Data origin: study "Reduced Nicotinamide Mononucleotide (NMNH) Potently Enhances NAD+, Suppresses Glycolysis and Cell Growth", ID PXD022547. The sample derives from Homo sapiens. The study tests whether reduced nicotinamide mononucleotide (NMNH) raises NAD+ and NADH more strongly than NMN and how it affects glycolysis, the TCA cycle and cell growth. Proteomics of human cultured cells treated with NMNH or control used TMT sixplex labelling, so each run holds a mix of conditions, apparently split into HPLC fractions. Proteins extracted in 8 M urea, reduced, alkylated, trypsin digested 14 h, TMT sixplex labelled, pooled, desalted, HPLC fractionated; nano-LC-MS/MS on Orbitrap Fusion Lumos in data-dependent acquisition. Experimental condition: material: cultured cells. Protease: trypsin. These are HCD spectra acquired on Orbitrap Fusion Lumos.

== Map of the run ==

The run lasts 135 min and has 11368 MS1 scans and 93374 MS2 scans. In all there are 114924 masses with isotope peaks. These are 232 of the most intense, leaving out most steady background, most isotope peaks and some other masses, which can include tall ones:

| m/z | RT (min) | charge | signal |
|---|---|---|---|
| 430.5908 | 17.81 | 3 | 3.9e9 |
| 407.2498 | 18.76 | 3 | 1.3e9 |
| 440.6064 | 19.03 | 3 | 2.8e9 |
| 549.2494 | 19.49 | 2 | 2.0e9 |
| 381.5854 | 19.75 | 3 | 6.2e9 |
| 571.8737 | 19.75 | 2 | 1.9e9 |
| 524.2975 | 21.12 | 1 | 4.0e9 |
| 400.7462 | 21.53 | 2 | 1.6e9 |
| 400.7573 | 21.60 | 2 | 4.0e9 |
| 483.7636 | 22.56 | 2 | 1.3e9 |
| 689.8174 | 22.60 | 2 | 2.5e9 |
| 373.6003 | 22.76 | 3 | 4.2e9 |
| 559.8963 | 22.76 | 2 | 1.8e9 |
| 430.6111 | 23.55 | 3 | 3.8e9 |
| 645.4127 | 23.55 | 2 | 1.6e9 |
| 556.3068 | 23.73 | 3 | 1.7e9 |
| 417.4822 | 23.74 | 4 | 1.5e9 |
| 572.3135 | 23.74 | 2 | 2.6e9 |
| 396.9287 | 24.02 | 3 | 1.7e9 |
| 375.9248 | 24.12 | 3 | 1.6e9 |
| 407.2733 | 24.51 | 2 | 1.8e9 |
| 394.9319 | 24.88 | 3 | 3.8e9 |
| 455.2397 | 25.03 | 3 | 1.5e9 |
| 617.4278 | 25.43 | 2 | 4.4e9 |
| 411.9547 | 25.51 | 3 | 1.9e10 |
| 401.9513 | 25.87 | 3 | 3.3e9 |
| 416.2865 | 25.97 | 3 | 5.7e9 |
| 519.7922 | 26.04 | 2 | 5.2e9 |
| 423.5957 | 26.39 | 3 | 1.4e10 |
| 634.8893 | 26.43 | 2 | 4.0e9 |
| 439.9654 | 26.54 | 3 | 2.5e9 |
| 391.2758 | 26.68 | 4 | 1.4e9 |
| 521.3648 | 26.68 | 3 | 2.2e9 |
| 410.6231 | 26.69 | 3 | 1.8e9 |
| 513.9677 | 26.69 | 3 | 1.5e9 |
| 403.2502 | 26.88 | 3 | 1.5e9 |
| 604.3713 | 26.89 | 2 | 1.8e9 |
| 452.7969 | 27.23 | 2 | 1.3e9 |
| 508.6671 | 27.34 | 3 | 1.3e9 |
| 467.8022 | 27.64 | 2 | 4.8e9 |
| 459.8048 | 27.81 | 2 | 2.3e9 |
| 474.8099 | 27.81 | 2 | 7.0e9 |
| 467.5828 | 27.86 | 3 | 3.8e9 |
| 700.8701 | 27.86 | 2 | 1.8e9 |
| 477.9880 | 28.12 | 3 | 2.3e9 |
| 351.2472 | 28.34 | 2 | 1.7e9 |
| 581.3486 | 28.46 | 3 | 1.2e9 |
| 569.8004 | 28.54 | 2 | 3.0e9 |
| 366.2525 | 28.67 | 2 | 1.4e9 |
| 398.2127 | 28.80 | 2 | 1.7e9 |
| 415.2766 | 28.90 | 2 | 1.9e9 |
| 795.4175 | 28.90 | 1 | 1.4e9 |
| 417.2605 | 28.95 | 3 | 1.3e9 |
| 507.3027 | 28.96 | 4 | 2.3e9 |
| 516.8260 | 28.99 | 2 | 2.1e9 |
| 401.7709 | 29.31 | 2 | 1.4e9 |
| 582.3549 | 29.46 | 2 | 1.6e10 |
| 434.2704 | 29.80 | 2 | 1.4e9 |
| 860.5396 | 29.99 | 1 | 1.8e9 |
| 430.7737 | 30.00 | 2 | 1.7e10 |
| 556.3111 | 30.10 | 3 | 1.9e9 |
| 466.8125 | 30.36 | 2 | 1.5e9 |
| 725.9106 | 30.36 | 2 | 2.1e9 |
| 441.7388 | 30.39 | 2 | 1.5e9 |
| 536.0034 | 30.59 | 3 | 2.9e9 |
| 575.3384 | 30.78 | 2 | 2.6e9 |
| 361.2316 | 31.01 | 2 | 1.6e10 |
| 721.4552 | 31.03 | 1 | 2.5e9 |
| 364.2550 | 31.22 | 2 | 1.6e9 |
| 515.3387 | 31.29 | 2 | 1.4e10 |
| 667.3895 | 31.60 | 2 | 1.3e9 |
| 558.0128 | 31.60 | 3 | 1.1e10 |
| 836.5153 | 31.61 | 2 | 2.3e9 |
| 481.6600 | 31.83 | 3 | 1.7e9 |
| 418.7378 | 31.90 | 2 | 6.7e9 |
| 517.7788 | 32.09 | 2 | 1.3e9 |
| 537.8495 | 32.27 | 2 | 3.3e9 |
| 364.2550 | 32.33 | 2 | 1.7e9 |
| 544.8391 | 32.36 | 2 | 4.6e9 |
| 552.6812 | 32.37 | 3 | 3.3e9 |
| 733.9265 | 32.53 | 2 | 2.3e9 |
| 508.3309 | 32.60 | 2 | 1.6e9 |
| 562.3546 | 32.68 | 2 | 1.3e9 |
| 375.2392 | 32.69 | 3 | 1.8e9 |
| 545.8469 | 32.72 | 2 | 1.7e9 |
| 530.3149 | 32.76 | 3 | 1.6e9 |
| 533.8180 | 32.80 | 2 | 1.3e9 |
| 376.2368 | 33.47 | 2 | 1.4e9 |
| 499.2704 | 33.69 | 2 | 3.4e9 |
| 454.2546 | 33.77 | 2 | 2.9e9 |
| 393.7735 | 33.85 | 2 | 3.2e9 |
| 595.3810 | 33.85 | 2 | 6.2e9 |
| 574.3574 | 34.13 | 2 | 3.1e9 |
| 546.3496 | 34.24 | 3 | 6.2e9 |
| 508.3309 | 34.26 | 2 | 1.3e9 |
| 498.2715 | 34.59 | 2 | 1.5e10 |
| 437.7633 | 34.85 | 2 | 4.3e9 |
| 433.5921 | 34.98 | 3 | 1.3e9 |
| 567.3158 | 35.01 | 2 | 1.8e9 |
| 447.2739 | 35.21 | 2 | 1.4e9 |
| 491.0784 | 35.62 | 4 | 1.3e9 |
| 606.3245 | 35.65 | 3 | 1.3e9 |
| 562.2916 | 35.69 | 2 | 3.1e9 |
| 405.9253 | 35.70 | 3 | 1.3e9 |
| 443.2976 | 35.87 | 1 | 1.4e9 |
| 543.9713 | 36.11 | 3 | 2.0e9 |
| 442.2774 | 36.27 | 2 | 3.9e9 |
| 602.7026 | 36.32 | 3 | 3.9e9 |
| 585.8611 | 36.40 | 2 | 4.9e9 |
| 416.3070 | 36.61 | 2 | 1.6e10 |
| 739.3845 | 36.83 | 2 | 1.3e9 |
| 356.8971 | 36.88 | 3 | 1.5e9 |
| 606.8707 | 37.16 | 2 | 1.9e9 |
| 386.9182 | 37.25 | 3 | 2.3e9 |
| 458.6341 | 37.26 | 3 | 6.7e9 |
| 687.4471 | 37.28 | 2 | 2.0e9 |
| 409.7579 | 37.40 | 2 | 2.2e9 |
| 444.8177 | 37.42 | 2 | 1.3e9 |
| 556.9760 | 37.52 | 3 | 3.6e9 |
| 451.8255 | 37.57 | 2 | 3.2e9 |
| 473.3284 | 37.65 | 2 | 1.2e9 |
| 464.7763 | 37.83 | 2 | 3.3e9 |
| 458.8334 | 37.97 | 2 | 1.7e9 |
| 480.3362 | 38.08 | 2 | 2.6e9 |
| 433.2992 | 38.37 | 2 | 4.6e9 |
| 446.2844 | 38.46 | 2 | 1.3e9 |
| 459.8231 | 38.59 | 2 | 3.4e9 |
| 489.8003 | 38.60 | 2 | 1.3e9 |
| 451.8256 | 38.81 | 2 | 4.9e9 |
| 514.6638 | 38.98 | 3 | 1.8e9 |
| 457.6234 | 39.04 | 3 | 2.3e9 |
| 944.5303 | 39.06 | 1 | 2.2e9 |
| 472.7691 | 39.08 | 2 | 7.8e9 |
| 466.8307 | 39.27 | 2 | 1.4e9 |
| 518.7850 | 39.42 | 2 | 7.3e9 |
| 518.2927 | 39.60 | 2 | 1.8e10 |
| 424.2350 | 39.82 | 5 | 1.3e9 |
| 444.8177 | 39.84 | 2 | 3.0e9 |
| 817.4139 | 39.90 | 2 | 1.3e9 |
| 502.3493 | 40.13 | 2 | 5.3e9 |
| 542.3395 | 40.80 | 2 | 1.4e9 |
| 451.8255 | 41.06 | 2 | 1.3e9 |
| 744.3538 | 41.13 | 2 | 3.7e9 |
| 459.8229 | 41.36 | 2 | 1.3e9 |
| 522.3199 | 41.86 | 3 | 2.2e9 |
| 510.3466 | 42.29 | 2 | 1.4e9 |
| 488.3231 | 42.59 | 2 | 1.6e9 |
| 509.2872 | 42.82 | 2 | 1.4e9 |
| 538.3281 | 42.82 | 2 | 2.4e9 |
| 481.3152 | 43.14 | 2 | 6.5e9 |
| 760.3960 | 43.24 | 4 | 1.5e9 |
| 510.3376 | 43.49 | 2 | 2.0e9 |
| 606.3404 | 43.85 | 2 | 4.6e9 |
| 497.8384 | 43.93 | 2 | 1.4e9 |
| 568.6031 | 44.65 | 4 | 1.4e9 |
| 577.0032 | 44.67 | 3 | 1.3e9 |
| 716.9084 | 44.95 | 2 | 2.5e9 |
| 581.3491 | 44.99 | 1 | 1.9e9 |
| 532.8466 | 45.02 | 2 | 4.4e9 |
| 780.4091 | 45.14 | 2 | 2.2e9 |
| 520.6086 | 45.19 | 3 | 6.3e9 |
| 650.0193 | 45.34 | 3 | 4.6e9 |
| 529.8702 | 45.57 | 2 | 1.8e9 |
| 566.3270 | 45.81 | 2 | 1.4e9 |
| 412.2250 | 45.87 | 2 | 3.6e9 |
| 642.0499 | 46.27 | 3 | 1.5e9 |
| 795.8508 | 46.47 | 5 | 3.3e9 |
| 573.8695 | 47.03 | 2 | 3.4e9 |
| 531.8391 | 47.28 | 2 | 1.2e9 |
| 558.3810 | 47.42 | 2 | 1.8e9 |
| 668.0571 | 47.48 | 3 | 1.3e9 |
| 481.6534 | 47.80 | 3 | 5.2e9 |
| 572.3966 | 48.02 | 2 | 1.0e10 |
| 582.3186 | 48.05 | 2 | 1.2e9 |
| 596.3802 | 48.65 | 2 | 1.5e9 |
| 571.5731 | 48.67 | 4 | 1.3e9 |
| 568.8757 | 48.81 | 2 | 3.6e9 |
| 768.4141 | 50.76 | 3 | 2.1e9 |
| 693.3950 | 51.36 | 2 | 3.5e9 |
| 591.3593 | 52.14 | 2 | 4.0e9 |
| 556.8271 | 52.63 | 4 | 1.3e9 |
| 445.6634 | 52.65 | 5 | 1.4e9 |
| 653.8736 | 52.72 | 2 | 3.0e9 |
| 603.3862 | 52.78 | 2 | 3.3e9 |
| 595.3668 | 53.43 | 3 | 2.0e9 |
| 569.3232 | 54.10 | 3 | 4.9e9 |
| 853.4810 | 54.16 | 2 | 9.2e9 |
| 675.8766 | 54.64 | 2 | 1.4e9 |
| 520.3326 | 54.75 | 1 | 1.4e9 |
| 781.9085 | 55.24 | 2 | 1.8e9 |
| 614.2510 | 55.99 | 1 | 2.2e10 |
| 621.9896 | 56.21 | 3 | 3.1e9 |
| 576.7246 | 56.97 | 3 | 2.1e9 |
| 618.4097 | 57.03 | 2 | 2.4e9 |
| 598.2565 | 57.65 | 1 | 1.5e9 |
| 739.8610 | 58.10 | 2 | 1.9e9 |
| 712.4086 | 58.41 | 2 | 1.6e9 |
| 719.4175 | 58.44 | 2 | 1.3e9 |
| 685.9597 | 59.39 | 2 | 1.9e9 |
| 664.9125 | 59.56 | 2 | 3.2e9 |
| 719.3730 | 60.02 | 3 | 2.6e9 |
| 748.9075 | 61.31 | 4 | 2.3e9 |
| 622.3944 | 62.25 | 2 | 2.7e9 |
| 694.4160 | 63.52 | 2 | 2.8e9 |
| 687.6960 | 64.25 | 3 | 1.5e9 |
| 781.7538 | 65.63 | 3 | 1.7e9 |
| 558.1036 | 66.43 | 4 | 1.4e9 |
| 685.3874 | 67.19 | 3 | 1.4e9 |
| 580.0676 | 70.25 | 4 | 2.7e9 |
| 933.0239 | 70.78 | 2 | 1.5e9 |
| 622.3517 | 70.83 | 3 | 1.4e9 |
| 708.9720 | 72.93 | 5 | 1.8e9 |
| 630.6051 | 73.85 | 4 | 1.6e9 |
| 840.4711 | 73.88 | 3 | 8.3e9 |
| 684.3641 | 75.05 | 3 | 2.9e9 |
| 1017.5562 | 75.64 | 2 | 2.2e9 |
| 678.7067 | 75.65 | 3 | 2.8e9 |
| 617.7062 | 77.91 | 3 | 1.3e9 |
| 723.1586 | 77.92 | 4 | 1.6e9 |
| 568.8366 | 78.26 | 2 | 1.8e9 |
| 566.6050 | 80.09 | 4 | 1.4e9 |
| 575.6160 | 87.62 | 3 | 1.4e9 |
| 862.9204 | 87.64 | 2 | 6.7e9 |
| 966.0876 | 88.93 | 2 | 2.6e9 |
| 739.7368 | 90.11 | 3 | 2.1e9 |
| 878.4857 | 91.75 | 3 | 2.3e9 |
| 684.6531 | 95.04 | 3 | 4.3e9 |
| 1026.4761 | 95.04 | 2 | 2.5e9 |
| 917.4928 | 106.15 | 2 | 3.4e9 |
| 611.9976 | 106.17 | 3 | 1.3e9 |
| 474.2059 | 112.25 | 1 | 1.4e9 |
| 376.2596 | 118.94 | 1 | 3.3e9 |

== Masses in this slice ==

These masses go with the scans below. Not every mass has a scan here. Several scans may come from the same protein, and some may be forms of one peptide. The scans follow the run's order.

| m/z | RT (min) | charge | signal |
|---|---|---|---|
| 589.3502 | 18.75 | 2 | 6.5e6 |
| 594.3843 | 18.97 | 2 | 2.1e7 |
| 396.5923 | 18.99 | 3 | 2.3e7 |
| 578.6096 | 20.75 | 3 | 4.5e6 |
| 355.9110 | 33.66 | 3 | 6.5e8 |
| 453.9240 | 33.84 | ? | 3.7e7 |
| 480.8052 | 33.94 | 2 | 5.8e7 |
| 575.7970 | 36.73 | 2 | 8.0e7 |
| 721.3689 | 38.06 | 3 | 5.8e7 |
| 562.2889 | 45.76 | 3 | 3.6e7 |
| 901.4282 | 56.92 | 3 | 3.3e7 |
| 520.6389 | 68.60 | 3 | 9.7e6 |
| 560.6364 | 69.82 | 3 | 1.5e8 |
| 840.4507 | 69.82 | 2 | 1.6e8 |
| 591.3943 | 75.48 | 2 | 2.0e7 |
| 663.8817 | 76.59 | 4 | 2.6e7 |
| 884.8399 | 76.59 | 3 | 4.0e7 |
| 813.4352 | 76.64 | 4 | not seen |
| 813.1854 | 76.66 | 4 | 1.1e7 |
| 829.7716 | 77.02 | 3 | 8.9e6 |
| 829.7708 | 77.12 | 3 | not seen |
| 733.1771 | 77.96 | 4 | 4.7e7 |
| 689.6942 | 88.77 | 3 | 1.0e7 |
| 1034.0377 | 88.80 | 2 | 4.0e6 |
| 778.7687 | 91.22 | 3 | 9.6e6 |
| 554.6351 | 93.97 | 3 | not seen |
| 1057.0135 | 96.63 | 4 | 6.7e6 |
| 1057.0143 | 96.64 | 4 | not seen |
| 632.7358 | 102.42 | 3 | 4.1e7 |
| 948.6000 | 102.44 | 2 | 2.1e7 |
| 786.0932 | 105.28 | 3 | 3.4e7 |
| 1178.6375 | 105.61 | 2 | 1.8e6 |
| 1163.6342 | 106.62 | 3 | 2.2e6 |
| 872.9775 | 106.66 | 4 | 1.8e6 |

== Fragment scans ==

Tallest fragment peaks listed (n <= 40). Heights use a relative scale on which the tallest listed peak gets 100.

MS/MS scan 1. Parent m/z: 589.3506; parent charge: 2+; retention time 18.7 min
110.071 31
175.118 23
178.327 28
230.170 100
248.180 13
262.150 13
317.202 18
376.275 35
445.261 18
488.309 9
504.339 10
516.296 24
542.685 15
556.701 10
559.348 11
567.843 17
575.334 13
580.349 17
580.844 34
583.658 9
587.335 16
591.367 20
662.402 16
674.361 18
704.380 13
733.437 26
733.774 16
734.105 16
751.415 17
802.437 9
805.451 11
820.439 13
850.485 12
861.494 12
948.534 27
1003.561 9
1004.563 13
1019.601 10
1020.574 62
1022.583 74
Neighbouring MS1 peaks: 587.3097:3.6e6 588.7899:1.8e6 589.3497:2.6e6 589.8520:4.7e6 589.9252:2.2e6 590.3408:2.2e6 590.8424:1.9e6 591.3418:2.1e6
ID: (+229.16)-SQAASQK(+229.16)
Confidence: very strong
Protein: SURP and G-patch domain-containing protein 1 (SUGP1, Q8IWZ8)
Ion assignments:
y1 376.275
y2 504.339
y3 591.367
y4 662.402
y5 733.437
y6 861.494
b1 317.202
b2 445.261
b3 516.296
b4 587.335
b5 674.361
b6 802.437
a3 488.309
precursor-H2O²⁺ 580.349
precursor-NH3²⁺ 580.844
whole tag 230.170

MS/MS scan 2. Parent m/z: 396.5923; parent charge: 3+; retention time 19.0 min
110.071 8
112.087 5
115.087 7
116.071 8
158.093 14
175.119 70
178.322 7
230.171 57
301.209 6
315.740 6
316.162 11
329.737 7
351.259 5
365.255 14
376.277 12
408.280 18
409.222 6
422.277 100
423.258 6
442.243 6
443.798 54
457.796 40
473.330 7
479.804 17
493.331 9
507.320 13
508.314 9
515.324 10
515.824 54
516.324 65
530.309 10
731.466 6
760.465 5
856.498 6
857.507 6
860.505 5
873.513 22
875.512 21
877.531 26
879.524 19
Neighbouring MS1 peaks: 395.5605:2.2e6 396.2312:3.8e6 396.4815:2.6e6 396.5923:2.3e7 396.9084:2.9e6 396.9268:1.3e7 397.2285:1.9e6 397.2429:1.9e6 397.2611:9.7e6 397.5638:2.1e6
ID: (+229.16)-AK(+229.16)ANAVR
Confidence: very strong
Protein: CAP-Gly domain-containing linker protein 1 (CLIP1, P30622)
Ion assignments:
y1 175.119
y5 530.309
b1 301.209
b2²⁺ 329.737
b3²⁺ 365.255
b4²⁺ 422.277
b5²⁺ 457.796
y1-NH3 158.093
y4-NH3 442.243
immonium R-NH3 112.087
whole tag 230.171

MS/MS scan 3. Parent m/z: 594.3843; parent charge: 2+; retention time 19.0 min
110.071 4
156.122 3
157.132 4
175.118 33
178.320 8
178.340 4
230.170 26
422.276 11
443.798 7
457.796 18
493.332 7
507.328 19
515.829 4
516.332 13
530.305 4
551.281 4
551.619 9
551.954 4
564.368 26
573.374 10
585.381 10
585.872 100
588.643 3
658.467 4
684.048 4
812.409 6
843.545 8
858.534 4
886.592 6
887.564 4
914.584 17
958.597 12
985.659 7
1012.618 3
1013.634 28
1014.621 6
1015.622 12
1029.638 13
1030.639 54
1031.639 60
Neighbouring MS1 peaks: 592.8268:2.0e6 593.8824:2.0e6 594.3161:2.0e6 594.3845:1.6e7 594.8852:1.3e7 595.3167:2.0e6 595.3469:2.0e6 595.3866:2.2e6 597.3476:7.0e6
Same neutral mass as scan 2, at another charge and at about the same time. Recurring here: scan 2's b4²⁺, b5²⁺, y1 and y5.
ID: (+229.16)-AK(+229.16)ANAVR
Confidence: very strong
Protein: CAP-Gly domain-containing linker protein 1 (CLIP1, P30622)
Ion assignments:
y1 175.118
y5 530.305
y6 887.564
b2 658.467
b4 843.545
b4²⁺ 422.276
b5 914.584
b5²⁺ 457.796
b6²⁺ 507.328
a5 886.592
precursor-H2O²⁺ 585.381
precursor-NH3²⁺ 585.872
whole tag 230.170

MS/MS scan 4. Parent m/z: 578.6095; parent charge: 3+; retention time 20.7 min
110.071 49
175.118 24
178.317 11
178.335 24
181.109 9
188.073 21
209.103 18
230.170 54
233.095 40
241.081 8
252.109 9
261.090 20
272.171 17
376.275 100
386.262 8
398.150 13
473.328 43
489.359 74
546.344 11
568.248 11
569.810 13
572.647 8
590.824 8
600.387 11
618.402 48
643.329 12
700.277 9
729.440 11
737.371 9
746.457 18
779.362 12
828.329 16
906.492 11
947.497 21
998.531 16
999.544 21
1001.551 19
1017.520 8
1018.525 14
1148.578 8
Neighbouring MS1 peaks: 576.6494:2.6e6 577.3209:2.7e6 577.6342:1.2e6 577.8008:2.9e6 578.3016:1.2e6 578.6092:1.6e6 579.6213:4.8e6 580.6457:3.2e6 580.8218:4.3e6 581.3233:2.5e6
ID: METSHNQC(+57.02)QELK(+229.16)
Confidence: very strong
Protein: CAP-Gly domain-containing linker protein 1 (CLIP1, P30622)
Ion assignments:
y1 376.275
y2 489.359
y3 618.402
y4 746.457
y5 906.492
y8²⁺ 643.329
y10²⁺ 737.371
b2 261.090
b6 700.277
b7 828.329
y3-H2O 600.387
y4-NH3 729.440
y6-NH3 1017.520
a2 233.095
internal HN 252.109
immonium H 110.071
whole tag 230.170

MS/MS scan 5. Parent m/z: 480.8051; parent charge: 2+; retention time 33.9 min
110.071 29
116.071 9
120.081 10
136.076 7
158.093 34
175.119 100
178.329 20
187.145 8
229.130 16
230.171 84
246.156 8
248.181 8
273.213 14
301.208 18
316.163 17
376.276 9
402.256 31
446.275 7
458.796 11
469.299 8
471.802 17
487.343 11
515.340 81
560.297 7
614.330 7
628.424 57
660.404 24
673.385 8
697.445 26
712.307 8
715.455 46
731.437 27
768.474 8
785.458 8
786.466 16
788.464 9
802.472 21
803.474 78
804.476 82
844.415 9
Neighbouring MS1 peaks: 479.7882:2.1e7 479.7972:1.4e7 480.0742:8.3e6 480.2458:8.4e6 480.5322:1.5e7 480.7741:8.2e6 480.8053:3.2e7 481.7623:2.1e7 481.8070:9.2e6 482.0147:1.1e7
ID: (+229.16)-ATLLSAR
Confidence: very strong
Protein: E3 ubiquitin-protein ligase UBR5 (UBR5, O95071)
Ion assignments:
y1 175.119
y2 246.156
y4 446.275
y6 660.404
b1 301.208
b2 402.256
b3 515.340
b4 628.424
b5 715.455
y1-NH3 158.093
y2-NH3 229.130
y3-NH3 316.163
b5-H2O 697.445
b6-H2O 768.474
a1 273.213
a3 487.343
precursor-H2O²⁺ 471.802
whole tag 230.171

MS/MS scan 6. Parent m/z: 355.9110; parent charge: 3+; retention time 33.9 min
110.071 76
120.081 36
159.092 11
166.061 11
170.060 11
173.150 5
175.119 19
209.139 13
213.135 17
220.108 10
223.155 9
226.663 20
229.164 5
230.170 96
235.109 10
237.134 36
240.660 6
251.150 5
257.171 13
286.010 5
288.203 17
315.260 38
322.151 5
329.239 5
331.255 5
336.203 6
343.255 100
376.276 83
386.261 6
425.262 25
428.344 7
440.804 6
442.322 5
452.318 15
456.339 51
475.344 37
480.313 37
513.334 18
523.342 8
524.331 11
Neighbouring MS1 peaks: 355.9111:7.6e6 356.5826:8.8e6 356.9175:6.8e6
ID: no peptide assigned

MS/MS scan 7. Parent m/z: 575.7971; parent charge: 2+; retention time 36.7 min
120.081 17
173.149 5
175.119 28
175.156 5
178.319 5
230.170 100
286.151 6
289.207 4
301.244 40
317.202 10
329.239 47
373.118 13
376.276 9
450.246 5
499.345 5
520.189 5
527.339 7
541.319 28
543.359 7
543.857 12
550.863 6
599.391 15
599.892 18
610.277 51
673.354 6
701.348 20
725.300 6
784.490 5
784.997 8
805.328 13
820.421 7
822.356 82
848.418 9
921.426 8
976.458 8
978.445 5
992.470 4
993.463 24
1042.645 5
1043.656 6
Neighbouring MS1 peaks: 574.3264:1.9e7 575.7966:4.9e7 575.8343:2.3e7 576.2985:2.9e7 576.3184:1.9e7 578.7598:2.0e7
ID: (+229.16)-VPDC(+57.02)FQR
Confidence: very strong
Protein: E3 ubiquitin-protein ligase UBR5 (UBR5, O95071)
Ion assignments:
y1 175.119
y3 450.246
y4 610.277
y5 725.300
y6 822.356
b1 329.239
b3 541.319
b4 701.348
b5 848.418
y2-NH3 286.151
y6-NH3 805.328
a1 301.244
a4 673.354
a5 820.421
internal PDC(+57.02) 373.118
internal PDC(+57.02)F 520.189
immonium F 120.081
whole tag 230.170

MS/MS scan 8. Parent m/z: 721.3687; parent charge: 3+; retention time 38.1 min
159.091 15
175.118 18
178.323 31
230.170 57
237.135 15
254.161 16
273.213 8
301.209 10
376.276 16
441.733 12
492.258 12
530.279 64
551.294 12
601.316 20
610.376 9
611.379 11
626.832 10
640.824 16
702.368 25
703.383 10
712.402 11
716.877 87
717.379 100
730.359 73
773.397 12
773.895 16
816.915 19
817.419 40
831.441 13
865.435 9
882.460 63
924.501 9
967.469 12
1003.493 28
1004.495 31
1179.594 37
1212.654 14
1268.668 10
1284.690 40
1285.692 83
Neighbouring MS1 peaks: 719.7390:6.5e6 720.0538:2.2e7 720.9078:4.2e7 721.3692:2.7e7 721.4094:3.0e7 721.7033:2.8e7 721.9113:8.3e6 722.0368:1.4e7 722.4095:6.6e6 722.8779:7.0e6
ID: (+229.16)-AGGDAEPRPAEPPAWAGGAR
Confidence: strong
Protein: Serine/threonine-protein phosphatase PGAM5, mitochondrial (PGAM5, Q96HS1)
Ion assignments:
y1 175.118
y9 882.460
y9²⁺ 441.733
y12 1179.594
y14²⁺ 716.877
y16²⁺ 816.915
b1 301.209
b4 530.279
b5 601.316
b6 730.359
b8²⁺ 492.258
b11²⁺ 640.824
b14²⁺ 773.397
y9-NH3 865.435
a1 273.213
a6 702.368
internal PR 254.161
internal PRPAE 551.294
immonium W 159.091
whole tag 230.170
y14²⁺+i 717.379
b14²⁺+i 773.895

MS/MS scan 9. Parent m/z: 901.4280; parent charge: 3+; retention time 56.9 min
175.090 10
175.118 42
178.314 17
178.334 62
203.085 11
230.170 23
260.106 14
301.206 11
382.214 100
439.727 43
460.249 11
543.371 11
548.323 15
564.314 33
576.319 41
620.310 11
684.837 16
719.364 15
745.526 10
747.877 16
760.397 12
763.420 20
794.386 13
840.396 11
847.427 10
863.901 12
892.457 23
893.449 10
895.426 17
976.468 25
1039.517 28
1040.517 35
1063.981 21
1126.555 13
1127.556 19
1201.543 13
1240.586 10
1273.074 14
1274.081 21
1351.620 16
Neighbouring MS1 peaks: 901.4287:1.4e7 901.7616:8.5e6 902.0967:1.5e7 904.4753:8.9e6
ID: (+229.16)-ASSTPSSETQEEFVDDFRVGER
Confidence: very strong
Protein: CAP-Gly domain-containing linker protein 1 (CLIP1, P30622)
Ion assignments:
y1 175.118
y4 460.249
y6 763.420
y6²⁺ 382.214
y7²⁺ 439.727
y10²⁺ 620.310
y11²⁺ 684.837
y14²⁺ 863.901
y18²⁺ 1063.981
y21²⁺ 1201.543
b1 301.206
b4 576.319
b6 760.397
b7 847.427
b8 976.468
y11-NH3 1351.620
a4 548.323
precursor-H2O³⁺ 895.426
whole tag 230.170

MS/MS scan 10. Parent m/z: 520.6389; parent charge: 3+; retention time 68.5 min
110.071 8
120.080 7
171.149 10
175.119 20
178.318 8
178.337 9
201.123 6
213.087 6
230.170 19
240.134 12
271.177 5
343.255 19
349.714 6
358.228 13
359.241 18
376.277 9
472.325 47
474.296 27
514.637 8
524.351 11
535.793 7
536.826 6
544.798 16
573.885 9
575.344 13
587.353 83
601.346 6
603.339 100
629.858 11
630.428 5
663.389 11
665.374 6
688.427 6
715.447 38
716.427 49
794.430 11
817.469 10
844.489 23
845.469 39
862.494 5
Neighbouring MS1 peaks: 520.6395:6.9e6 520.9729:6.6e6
ID: IMELEK(+229.16)DLALR
Confidence: moderate
Protein: CAP-Gly domain-containing linker protein 1 (CLIP1, P30622), if the peptide is right
Ion assignments:
y1 175.119
y3 359.241
y4 472.325
y5 587.353
b7²⁺ 544.798
b8²⁺ 601.346
y2-NH3 271.177
b7-H2O²⁺ 535.793
precursor-H2O³⁺ 514.637
whole tag 230.170

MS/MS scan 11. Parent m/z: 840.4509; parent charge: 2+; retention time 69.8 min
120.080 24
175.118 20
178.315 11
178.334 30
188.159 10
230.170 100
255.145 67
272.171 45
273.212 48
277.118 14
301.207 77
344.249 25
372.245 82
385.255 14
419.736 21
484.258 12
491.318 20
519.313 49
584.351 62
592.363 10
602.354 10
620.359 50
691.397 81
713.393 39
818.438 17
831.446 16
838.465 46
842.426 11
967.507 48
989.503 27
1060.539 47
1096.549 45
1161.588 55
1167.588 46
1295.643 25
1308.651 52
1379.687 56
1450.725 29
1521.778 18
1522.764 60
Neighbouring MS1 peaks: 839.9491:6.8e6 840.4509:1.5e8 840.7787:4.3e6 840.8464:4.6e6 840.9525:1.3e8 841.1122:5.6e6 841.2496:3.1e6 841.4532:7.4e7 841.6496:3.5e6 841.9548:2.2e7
ID: (+229.16)-AAFTAFEEAQLPR
Confidence: very strong
Protein: Coiled-coil domain-containing protein 124 (CCDC124, Q96CT7)
Ion assignments:
y1 175.118
y2 272.171
y3 385.255
y5 584.351
y6 713.393
y8 989.503
y9 1060.539
y10 1161.588
y11 1308.651
y12 1379.687
b1 301.207
b2 372.245
b3 519.313
b4 620.359
b5 691.397
b6 838.465
b7 967.507
b8 1096.549
b9 1167.588
b10 1295.643
y2-NH3 255.145
b4-H2O 602.354
a1 273.212
a2 344.249
a3 491.318
a4 592.363
precursor-H2O²⁺ 831.446
internal FE 277.118
immonium F 120.080
whole tag 230.170

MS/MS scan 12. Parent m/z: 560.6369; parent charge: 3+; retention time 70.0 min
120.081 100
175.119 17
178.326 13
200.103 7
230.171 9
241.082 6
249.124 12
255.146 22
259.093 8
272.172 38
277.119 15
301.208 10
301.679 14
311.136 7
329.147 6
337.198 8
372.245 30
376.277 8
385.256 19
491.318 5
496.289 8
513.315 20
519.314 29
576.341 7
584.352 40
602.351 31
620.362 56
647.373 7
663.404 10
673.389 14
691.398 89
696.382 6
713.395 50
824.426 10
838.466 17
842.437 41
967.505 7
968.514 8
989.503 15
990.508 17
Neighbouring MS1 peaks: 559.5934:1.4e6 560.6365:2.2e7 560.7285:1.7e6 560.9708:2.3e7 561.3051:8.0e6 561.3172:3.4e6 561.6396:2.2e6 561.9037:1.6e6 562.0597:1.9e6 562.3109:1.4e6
Same neutral mass as scan 11, in a different charge state and at about the same time. The peaks in common include scan 11's b6, b7, y1, y2, y3, y5, y6 and y8.
ID: (+229.16)-AAFTAFEEAQLPR
Confidence: very strong
Protein: Coiled-coil domain-containing protein 124 (CCDC124, Q96CT7)
Ion assignments:
y1 175.119
y2 272.172
y3 385.256
y4 513.315
y5 584.352
y6 713.395
y7 842.437
y8 989.503
b1 301.208
b2 372.245
b3 519.314
b4 620.362
b5 691.398
b6 838.466
b7 967.505
y2-NH3 255.146
y4-NH3 496.289
y7-H2O 824.426
b4-H2O 602.351
b5-H2O 673.389
a3 491.318
a5 663.404
internal AQ 200.103
internal EE-H2O 241.082
internal FT 249.124
internal EE 259.093
internal FE 277.119
internal EAQ-H2O 311.136
internal EAQ 329.147
immonium F 120.081
whole tag 230.171
b7+i 968.514
y8+i 990.508

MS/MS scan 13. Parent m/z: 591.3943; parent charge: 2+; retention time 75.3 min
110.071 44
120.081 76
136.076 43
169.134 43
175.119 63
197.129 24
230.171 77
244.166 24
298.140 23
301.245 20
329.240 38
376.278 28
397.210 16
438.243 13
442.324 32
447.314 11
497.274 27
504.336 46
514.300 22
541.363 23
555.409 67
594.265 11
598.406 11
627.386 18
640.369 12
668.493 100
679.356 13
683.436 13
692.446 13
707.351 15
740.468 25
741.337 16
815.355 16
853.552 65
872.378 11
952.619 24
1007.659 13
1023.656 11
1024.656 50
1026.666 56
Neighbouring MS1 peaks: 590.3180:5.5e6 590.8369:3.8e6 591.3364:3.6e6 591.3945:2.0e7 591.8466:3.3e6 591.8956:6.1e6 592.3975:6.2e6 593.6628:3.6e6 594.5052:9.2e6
ID: (+229.16)-VLLLPLER
Confidence: very strong
Protein: E3 ubiquitin-protein ligase UBR5 (UBR5, O95071)
Ion assignments:
y1 175.119
y4 514.300
y5 627.386
y6 740.468
y7 853.552
b1 329.240
b2 442.324
b3 555.409
b4 668.493
y4-NH3 497.274
a1 301.245
whole tag 230.171

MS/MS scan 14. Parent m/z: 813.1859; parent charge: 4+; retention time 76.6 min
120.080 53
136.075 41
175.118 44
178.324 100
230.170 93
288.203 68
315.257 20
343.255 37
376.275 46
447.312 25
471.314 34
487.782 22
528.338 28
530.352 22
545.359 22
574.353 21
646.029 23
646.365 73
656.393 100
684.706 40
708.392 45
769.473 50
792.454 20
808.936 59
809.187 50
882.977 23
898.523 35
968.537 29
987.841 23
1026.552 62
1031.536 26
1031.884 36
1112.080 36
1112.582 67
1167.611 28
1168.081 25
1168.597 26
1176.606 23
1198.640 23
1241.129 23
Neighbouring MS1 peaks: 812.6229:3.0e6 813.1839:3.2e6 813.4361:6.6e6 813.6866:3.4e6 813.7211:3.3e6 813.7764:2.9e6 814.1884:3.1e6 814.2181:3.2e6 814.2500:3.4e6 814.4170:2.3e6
ID: (+229.16)-LQGQLEQGDDTAAERLEK(+229.16)VYEELR as its M+1 isotope
Confidence: strong
Protein: ATP-binding cassette sub-family F member 1 (ABCF1, Q8NE71)
Ion assignments:
y1 175.118
y2 288.203
y14²⁺ 968.537
y14³⁺ 646.029
y17²⁺ 1112.080
b1 343.255
b2 471.314
b3 528.338
b4 656.393
b5 769.473
b6 898.523
b9 1198.640
b22³⁺ 987.841
y18-NH3²⁺ 1167.611
a1 315.257
immonium Y 136.075
whole tag 230.170
y14³⁺+i 646.365
y17²⁺+i 1112.582

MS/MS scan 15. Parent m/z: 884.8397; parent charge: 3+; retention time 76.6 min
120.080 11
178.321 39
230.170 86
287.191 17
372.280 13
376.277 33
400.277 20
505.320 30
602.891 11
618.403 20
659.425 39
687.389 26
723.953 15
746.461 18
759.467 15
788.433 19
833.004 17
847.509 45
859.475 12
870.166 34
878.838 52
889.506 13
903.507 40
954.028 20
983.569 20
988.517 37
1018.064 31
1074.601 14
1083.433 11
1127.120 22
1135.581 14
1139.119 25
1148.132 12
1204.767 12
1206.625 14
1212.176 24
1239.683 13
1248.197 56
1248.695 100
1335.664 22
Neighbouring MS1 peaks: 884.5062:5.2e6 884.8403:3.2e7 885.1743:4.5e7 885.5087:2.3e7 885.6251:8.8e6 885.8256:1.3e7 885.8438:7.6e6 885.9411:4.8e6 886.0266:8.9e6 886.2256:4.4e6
ID: (+229.16)-GLGTETAEFAELK(+229.16)TQIEK(+229.16)
Confidence: very strong
Protein: CAP-Gly domain-containing linker protein 1 (CLIP1, P30622)
Ion assignments:
y1 376.277
y2 505.320
y3 618.403
y4 746.461
y5 847.509
y6 1204.767
y6²⁺ 602.891
y7²⁺ 659.425
y8²⁺ 723.953
y9²⁺ 759.467
y10²⁺ 833.004
y13²⁺ 983.569
y16²⁺ 1127.120
b1 287.191
b2 400.277
b5 687.389
b6 788.433
b7 859.475
b8 988.517
b9 1135.581
b10 1206.625
b11 1335.664
b13²⁺ 903.507
b14²⁺ 954.028
b15²⁺ 1018.064
b16²⁺ 1074.601
b17²⁺ 1139.119
a2 372.280
precursor-H2O³⁺ 878.838
immonium F 120.080
whole tag 230.170

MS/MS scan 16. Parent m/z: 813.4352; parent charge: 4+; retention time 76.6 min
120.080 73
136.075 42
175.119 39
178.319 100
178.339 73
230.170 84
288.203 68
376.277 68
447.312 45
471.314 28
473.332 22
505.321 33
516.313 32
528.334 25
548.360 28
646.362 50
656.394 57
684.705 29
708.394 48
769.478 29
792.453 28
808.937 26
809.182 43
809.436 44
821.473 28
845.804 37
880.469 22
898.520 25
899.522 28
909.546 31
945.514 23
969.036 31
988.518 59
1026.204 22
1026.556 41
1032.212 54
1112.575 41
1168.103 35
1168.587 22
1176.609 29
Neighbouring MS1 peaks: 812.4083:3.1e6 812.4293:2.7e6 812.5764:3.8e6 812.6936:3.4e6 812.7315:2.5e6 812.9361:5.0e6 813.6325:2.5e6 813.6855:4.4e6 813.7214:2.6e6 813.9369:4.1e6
ID: (+229.16)-LQGQLEQGDDTAAERLEK(+229.16)VYEELR as its M+2 isotope
Confidence: strong
Protein: ATP-binding cassette sub-family F member 1 (ABCF1, Q8NE71)
Ion assignments:
y1 175.119
y2 288.203
b2 471.314
b3 528.334
b4 656.394
b5 769.478
b6 898.520
immonium Y 136.075
whole tag 230.170
b6+i 899.522

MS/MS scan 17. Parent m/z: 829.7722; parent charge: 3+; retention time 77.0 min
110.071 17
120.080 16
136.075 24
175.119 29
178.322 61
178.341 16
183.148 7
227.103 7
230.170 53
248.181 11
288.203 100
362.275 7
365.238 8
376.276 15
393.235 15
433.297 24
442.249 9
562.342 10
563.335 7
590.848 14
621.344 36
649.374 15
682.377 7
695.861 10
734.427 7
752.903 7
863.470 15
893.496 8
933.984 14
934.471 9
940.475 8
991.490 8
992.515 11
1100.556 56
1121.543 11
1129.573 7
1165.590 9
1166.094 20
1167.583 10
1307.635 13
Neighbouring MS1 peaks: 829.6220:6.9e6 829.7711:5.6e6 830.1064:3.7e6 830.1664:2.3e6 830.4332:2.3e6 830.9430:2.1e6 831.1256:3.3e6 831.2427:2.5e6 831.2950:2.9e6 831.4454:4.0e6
ID: (+229.16)-YLDLEEEADTTK(+229.16)AFDLR
Confidence: very strong
Protein: BAG family molecular chaperone regulator 5 (BAG5, Q9UL15)
Ion assignments:
y1 175.119
y2 288.203
y8²⁺ 590.848
y15²⁺ 991.490
b1 393.235
b3 621.344
b4 734.427
b5 863.470
b6 992.515
b12²⁺ 933.984
b15²⁺ 1100.556
a1 365.238
immonium F 120.080
immonium Y 136.075
whole tag 230.170

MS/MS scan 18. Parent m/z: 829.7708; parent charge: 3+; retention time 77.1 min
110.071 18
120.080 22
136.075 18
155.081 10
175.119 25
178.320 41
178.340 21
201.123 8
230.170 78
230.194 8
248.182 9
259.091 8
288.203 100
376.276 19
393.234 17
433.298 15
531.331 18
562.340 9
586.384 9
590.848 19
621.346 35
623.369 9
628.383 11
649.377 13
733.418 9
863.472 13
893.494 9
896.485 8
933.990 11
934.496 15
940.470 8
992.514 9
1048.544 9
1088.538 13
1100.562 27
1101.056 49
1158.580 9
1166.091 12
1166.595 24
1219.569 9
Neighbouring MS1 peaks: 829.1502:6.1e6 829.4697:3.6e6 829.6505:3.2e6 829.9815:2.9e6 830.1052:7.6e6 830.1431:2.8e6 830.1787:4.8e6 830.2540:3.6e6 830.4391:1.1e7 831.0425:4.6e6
Same precursor as scan 17 and at about the same time. The peaks in common include that scan's b3, b5, b6, b12²⁺, b15²⁺, y1, y2 and y8²⁺.
ID: (+229.16)-YLDLEEEADTTK(+229.16)AFDLR
Confidence: very strong
Protein: BAG family molecular chaperone regulator 5 (BAG5, Q9UL15)
Ion assignments:
y1 175.119
y2 288.203
y8²⁺ 590.848
b1 393.234
b3 621.346
b5 863.472
b6 992.514
b12²⁺ 933.990
b15²⁺ 1100.562
immonium F 120.080
immonium Y 136.075
whole tag 230.170
b12²⁺+i 934.496
b15²⁺+i 1101.056

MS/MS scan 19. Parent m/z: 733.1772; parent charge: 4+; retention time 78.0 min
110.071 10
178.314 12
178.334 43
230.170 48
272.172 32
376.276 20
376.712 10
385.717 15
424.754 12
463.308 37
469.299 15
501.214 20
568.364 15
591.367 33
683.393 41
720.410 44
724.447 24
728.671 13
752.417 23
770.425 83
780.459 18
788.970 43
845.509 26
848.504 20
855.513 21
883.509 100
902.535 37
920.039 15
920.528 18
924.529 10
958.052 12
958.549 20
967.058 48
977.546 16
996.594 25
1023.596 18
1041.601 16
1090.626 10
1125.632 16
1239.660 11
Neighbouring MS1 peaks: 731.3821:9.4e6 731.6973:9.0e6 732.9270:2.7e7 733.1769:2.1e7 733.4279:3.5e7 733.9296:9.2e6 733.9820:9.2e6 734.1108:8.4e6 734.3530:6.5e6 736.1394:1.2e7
ID: no reliable match

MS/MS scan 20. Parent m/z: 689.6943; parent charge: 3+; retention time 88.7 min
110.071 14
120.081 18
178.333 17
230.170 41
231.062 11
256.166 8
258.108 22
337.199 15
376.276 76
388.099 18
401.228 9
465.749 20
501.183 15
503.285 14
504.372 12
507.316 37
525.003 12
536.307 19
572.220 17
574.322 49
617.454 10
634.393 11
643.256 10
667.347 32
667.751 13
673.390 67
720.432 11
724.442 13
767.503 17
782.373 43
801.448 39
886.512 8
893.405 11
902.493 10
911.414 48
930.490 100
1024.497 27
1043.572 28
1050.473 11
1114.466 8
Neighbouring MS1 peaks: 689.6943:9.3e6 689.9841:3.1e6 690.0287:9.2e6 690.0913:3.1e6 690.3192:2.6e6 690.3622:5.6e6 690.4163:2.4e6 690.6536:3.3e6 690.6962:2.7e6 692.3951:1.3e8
ID: (+229.16)-IC(+57.02)AVQEIIEDC(+57.02)MK(+229.16)
Confidence: very strong
Protein: BAG family molecular chaperone regulator 5 (BAG5, Q9UL15)
Ion assignments:
y1 376.276
y2 507.316
y3 667.347
y4 782.373
y5 911.414
y6 1024.497
b2 503.285
b3 574.322
b4 673.390
b5 801.448
b6 930.490
b7 1043.572
y5-H2O 893.405
a6 902.493
internal QE 258.108
whole tag 230.170

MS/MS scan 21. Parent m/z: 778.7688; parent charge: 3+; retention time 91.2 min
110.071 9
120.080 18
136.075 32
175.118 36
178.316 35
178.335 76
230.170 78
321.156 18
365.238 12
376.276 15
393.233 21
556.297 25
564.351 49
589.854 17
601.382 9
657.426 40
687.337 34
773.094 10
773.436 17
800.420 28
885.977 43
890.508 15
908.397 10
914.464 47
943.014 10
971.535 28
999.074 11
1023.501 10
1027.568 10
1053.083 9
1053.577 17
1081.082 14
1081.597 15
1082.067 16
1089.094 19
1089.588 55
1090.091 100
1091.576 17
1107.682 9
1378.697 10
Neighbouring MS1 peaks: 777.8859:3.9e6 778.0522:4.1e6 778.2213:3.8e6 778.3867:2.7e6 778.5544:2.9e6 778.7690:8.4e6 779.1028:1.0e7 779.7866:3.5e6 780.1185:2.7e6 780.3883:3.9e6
ID: (+229.16)-YYMLNIEAAK(+229.16)DLLYR
Confidence: very strong
Protein: Sorting nexin-5 (SNX5, Q9Y5X3)
Ion assignments:
y1 175.118
y4 564.351
y7 1107.682
y8²⁺ 589.854
y14²⁺ 971.535
b1 393.233
b2 556.297
b3 687.337
b4 800.420
b5 914.464
b11²⁺ 885.977
b13²⁺ 999.074
y2-NH3 321.156
a1 365.238
precursor-NH3³⁺ 773.094
immonium Y 136.075
whole tag 230.170
precursor-NH3³⁺+i 773.436

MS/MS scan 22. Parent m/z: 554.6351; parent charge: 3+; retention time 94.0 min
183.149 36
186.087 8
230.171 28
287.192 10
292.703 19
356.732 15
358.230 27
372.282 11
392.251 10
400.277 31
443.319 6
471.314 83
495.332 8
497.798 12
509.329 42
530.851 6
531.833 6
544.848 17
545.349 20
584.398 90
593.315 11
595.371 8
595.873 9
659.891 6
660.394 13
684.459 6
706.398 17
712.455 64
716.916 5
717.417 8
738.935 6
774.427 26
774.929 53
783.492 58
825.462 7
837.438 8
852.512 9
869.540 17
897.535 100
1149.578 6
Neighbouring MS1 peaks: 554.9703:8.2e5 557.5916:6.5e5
ID: (+229.16)-AYELMLGFYGIR
Confidence: strong
Protein: Opioid growth factor receptor (OGFR, Q9NZT2)
Ion assignments:
y7 825.462
b3 593.315
b4 706.398
b5 837.438
whole tag 230.171

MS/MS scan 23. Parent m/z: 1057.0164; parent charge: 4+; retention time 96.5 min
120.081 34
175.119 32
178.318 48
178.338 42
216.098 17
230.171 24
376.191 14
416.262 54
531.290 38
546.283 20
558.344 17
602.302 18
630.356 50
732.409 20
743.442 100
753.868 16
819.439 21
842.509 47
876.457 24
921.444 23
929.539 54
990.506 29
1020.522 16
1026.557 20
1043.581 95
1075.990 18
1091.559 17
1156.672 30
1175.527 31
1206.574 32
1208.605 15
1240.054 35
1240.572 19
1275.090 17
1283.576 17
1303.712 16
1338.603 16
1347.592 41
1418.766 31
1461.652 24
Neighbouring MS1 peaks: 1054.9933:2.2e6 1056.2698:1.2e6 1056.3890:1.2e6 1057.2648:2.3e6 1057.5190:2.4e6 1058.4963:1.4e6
ID: (+229.16)-QLSSSSGNTDTQADEDERAQESQIDFLNSVIVDLQR
Confidence: very strong
Protein: CAP-Gly domain-containing linker protein 1 (CLIP1, P30622)
Ion assignments:
y1 175.119
y3 416.262
y4 531.290
y5 630.356
y6 743.442
y7 842.509
y8 929.539
y9 1043.581
y10 1156.672
y12 1418.766
b3 558.344
b5 732.409
b6 819.439
b7 876.457
b8 990.506
b9 1091.559
b10 1206.574
b18²⁺ 1075.990
b20²⁺ 1175.527
b21²⁺ 1240.054
b22²⁺ 1283.576
b23²⁺ 1347.592
b25²⁺ 1461.652
y9-NH3 1026.557
b23-H2O²⁺ 1338.603
internal NT 216.098
immonium F 120.081
whole tag 230.171

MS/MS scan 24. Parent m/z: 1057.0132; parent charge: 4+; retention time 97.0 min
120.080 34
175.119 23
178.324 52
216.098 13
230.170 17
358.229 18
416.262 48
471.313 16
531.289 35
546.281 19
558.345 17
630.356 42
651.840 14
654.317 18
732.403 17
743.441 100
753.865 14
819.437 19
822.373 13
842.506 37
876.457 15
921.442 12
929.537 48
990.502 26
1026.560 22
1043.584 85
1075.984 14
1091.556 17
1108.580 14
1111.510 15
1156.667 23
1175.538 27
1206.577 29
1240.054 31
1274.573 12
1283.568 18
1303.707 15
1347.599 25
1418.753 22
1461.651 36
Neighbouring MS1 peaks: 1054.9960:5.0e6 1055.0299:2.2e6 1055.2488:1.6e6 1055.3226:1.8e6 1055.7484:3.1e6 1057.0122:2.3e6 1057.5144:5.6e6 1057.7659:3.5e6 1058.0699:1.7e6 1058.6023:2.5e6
The same precursor as scan 23. The peaks in common include scan 23's y4, y5, y6, y7, y8, y9, y10 and y12.
ID: (+229.16)-QLSSSSGNTDTQADEDERAQESQIDFLNSVIVDLQR
Confidence: very strong
Protein: CAP-Gly domain-containing linker protein 1 (CLIP1, P30622)
Ion assignments:
y1 175.119
y3 416.262
y4 531.289
y5 630.356
y6 743.441
y7 842.506
y8 929.537
y9 1043.584
y10 1156.667
y12 1418.753
b1 358.229
b2 471.313
b3 558.345
b5 732.403
b6 819.437
b7 876.457
b8 990.502
b9 1091.556
b10 1206.577
b18²⁺ 1075.984
b19²⁺ 1111.510
b20²⁺ 1175.538
b21²⁺ 1240.054
b22²⁺ 1283.568
b23²⁺ 1347.599
b25²⁺ 1461.651
y9-NH3 1026.560
b22-H2O²⁺ 1274.573
internal NT 216.098
immonium F 120.080
whole tag 230.170

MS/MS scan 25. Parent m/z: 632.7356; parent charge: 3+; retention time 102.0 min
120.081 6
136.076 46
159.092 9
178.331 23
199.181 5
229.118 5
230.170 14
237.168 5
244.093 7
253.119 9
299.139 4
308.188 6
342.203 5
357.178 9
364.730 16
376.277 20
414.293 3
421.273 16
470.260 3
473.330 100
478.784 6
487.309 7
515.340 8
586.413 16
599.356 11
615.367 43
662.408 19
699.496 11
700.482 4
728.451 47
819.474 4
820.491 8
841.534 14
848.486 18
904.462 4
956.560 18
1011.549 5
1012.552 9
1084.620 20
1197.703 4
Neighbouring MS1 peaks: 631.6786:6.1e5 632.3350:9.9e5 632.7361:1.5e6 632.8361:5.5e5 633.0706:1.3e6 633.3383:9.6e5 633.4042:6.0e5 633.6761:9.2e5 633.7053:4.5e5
ID: (+229.16)-GSLQILDQLLLPK(+229.16)
Confidence: very strong
Protein: Methylthioribose-1-phosphate isomerase (MRI1, Q9BV20)
Ion assignments:
y1 376.277
y2 473.330
y2²⁺ 237.168
y3 586.413
y4 699.496
b3 487.309
b4 615.367
b5 728.451
b6 841.534
b7 956.560
b8 1084.620
b9 1197.703
internal LD 229.118
internal DQ 244.093
internal ILD 342.203
internal LDQ 357.178
internal QILD 470.260
whole tag 230.170

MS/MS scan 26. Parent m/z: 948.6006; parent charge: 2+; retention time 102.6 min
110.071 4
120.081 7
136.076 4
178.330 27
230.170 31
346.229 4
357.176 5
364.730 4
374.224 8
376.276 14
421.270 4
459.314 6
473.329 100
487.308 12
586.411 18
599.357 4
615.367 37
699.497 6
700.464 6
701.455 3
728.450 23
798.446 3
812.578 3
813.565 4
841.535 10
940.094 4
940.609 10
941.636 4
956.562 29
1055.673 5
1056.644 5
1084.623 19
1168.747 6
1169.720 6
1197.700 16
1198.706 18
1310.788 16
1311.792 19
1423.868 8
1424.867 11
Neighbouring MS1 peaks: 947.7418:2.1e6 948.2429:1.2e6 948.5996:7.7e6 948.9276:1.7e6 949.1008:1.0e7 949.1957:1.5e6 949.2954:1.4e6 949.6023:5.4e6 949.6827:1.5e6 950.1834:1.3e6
Same neutral mass as scan 25, at another charge. Shared peaks include that scan's b6, b7, b8, b9, y1, y2, y3 and y4.
ID: (+229.16)-GSLQILDQLLLPK(+229.16)
Confidence: very strong
Protein: Methylthioribose-1-phosphate isomerase (MRI1, Q9BV20)
Ion assignments:
y1 376.276
y2 473.329
y3 586.411
y4 699.497
y5 812.578
y7 1055.673
y8 1168.747
b2 374.224
b3 487.308
b4 615.367
b5 728.450
b6 841.535
b7 956.562
b8 1084.623
b9 1197.700
b10 1310.788
b11 1423.868
a2 346.229
a3 459.314
precursor-NH3²⁺ 940.094
internal LDQ 357.176
whole tag 230.170
b9+i 1198.706
b10+i 1311.792
b11+i 1424.867

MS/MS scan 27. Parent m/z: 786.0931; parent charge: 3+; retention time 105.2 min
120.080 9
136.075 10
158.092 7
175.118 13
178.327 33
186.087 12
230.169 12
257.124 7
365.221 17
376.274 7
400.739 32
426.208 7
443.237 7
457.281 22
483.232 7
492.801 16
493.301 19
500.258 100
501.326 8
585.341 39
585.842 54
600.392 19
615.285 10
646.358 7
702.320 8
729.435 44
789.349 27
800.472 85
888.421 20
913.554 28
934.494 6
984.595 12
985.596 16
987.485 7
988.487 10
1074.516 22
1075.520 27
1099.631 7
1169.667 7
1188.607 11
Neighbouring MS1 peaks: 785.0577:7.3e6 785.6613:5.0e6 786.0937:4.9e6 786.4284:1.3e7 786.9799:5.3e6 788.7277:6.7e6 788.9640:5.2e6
ID: (+229.16)-LSAVEAIANAISVVSSN(+0.98)GPGNR
Confidence: very strong
Protein: E3 ubiquitin-protein ligase UBR5 (UBR5, O95071)
Ion assignments:
y1 175.118
y4 443.237
y5 500.258
y6 615.285
y7 702.320
y8 789.349
y9 888.421
y10 987.485
y11 1074.516
b3 501.326
b4 600.392
b5 729.435
b6 800.472
b7 913.554
b8 984.595
b10 1169.667
y1-NH3 158.092
y4-NH3 426.208
y5-NH3 483.232
internal AN 186.087
internal ANA 257.124
whole tag 230.169
y11+i 1075.520

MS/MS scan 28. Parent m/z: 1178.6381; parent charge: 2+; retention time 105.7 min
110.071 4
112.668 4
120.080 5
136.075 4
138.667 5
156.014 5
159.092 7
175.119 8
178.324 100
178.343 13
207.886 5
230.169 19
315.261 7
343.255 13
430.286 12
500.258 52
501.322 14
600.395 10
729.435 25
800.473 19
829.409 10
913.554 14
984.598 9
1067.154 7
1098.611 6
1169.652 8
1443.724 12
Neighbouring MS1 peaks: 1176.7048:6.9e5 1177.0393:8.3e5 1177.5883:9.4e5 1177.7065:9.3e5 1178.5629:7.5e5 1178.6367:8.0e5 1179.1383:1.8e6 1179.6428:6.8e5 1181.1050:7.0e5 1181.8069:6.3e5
Same neutral mass as scan 27, in a different charge state and at about the same time. The peaks in common include that scan's b3, b4, b5, b6, b7, b8, y1 and y5.
ID: (+229.16)-LSAVEAIANAISVVSSN(+0.98)GPGNR
Confidence: strong
Protein: E3 ubiquitin-protein ligase UBR5 (UBR5, O95071)
Ion assignments:
y1 175.119
y5 500.258
y15 1443.724
b1 343.255
b2 430.286
b3 501.322
b4 600.395
b5 729.435
b6 800.473
b7 913.554
b8 984.598
a1 315.261
whole tag 230.169

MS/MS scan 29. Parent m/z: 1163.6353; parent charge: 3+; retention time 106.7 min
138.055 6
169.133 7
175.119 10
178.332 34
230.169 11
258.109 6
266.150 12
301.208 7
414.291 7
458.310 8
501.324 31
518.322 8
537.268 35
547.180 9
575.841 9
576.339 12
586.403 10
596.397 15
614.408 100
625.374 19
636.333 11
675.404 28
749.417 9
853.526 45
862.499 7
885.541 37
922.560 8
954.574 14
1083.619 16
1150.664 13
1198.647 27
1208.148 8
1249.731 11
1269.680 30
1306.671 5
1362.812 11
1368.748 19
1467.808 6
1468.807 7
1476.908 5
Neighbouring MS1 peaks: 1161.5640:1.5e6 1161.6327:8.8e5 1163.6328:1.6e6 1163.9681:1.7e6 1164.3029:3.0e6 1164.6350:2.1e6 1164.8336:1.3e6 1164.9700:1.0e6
ID: (+229.16)-ALSIPPNIDVLLC(+57.02)EQEVVADETPAVQAVLR
Confidence: very strong
Protein: ATP-binding cassette sub-family F member 1 (ABCF1, Q8NE71)
Ion assignments:
y1 175.119
y4 458.310
y8 853.526
y9 954.574
y10 1083.619
y11 1198.647
y12 1269.680
y13 1368.748
y14 1467.808
b1 301.208
b2 414.291
b3 501.324
b4 614.408
b7 922.560
b9 1150.664
b10 1249.731
b11 1362.812
b4-H2O 596.397
internal EQ 258.109
internal PPNID 537.268
internal C(+57.02)EQE 547.180
internal PPNIDV 636.333
whole tag 230.169
y14+i 1468.807

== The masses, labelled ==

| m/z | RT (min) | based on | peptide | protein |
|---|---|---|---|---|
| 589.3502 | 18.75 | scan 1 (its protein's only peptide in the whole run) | (+229.16)-SQAASQK(+229.16) | SUGP1 (rests on one peptide) |
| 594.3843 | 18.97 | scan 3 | (+229.16)-AK(+229.16)ANAVR | CLIP1 |
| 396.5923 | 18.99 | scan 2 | (+229.16)-AK(+229.16)ANAVR | CLIP1 |
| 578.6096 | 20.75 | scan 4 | METSHNQC(+57.02)QELK(+229.16) | CLIP1 |
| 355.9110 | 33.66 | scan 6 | not assigned | - |
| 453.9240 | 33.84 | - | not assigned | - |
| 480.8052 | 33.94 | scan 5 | (+229.16)-ATLLSAR | UBR5 |
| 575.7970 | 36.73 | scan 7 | (+229.16)-VPDC(+57.02)FQR | UBR5 |
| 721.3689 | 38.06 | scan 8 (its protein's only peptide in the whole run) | (+229.16)-AGGDAEPRPAEPPAWAGGAR | PGAM5 (rests on one peptide) |
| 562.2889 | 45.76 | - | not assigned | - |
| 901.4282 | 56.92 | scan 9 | (+229.16)-ASSTPSSETQEEFVDDFRVGER | CLIP1 |
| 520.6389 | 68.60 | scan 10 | IMELEK(+229.16)DLALR (uncertain) | CLIP1, if the peptide is right |
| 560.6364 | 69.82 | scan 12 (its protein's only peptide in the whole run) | (+229.16)-AAFTAFEEAQLPR | CCDC124 (rests on one peptide) |
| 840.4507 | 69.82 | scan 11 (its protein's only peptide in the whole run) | (+229.16)-AAFTAFEEAQLPR | CCDC124 (rests on one peptide) |
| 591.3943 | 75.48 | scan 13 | (+229.16)-VLLLPLER | UBR5 |
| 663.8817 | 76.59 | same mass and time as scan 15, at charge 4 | (+229.16)-GLGTETAEFAELK(+229.16)TQIEK(+229.16) | CLIP1 |
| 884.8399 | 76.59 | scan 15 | (+229.16)-GLGTETAEFAELK(+229.16)TQIEK(+229.16) | CLIP1 |
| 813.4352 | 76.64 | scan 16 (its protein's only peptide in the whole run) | (+229.16)-LQGQLEQGDDTAAERLEK(+229.16)VYEELR as its M+2 isotope | ABCF1 (rests on one peptide) |
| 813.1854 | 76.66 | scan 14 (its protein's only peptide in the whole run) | (+229.16)-LQGQLEQGDDTAAERLEK(+229.16)VYEELR as its M+1 isotope | ABCF1 (rests on one peptide) |
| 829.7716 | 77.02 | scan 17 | (+229.16)-YLDLEEEADTTK(+229.16)AFDLR | BAG5 |
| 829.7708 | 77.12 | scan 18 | (+229.16)-YLDLEEEADTTK(+229.16)AFDLR | BAG5 |
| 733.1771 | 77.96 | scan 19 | not assigned | - |
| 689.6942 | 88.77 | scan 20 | (+229.16)-IC(+57.02)AVQEIIEDC(+57.02)MK(+229.16) | BAG5 |
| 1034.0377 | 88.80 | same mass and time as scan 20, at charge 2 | (+229.16)-IC(+57.02)AVQEIIEDC(+57.02)MK(+229.16) | BAG5 |
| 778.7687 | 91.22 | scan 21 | (+229.16)-YYMLNIEAAK(+229.16)DLLYR | SNX5 |
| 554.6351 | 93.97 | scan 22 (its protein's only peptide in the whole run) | (+229.16)-AYELMLGFYGIR | OGFR (rests on one peptide) |
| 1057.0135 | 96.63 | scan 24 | (+229.16)-QLSSSSGNTDTQADEDERAQESQIDFLNSVIVDLQR | CLIP1 |
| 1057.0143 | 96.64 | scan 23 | (+229.16)-QLSSSSGNTDTQADEDERAQESQIDFLNSVIVDLQR | CLIP1 |
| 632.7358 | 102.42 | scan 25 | (+229.16)-GSLQILDQLLLPK(+229.16) | MRI1 |
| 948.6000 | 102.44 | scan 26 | (+229.16)-GSLQILDQLLLPK(+229.16) | MRI1 |
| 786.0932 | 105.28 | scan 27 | (+229.16)-LSAVEAIANAISVVSSN(+0.98)GPGNR | UBR5 |
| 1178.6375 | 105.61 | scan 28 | (+229.16)-LSAVEAIANAISVVSSN(+0.98)GPGNR | UBR5 |
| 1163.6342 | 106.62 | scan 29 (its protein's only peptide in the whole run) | (+229.16)-ALSIPPNIDVLLC(+57.02)EQEVVADETPAVQAVLR | ABCF1 (rests on one peptide) |
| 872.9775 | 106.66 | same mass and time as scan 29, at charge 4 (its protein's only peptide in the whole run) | (+229.16)-ALSIPPNIDVLLC(+57.02)EQEVVADETPAVQAVLR | ABCF1 (rests on one peptide) |

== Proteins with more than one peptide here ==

- Scans 2, 3, 4, 9, 15, 23 and 24: 5 peptides of CAP-Gly domain-containing linker protein 1 (CLIP1, P30622). These scans cover residues 42-63, 291-297, 648-665, 1015-1026 and 1300-1335 of its 1438 residues. Scan 10 may belong here too.
- Scans 5, 7, 13, 27 and 28: 4 peptides of E3 ubiquitin-protein ligase UBR5 (UBR5, O95071). These scans cover residues 296-303, 727-733, 956-977 and 1901-1907 of its 2799 residues.
- Scans 14, 16 and 29: 2 peptides of ATP-binding cassette sub-family F member 1 (ABCF1, Q8NE71). These scans cover residues 353-382 and 397-420 of its 845 residues.
- Scans 17, 18 and 20: 2 peptides of BAG family molecular chaperone regulator 5 (BAG5, Q9UL15). These scans cover residues 156-168 and 255-271 of its 447 residues.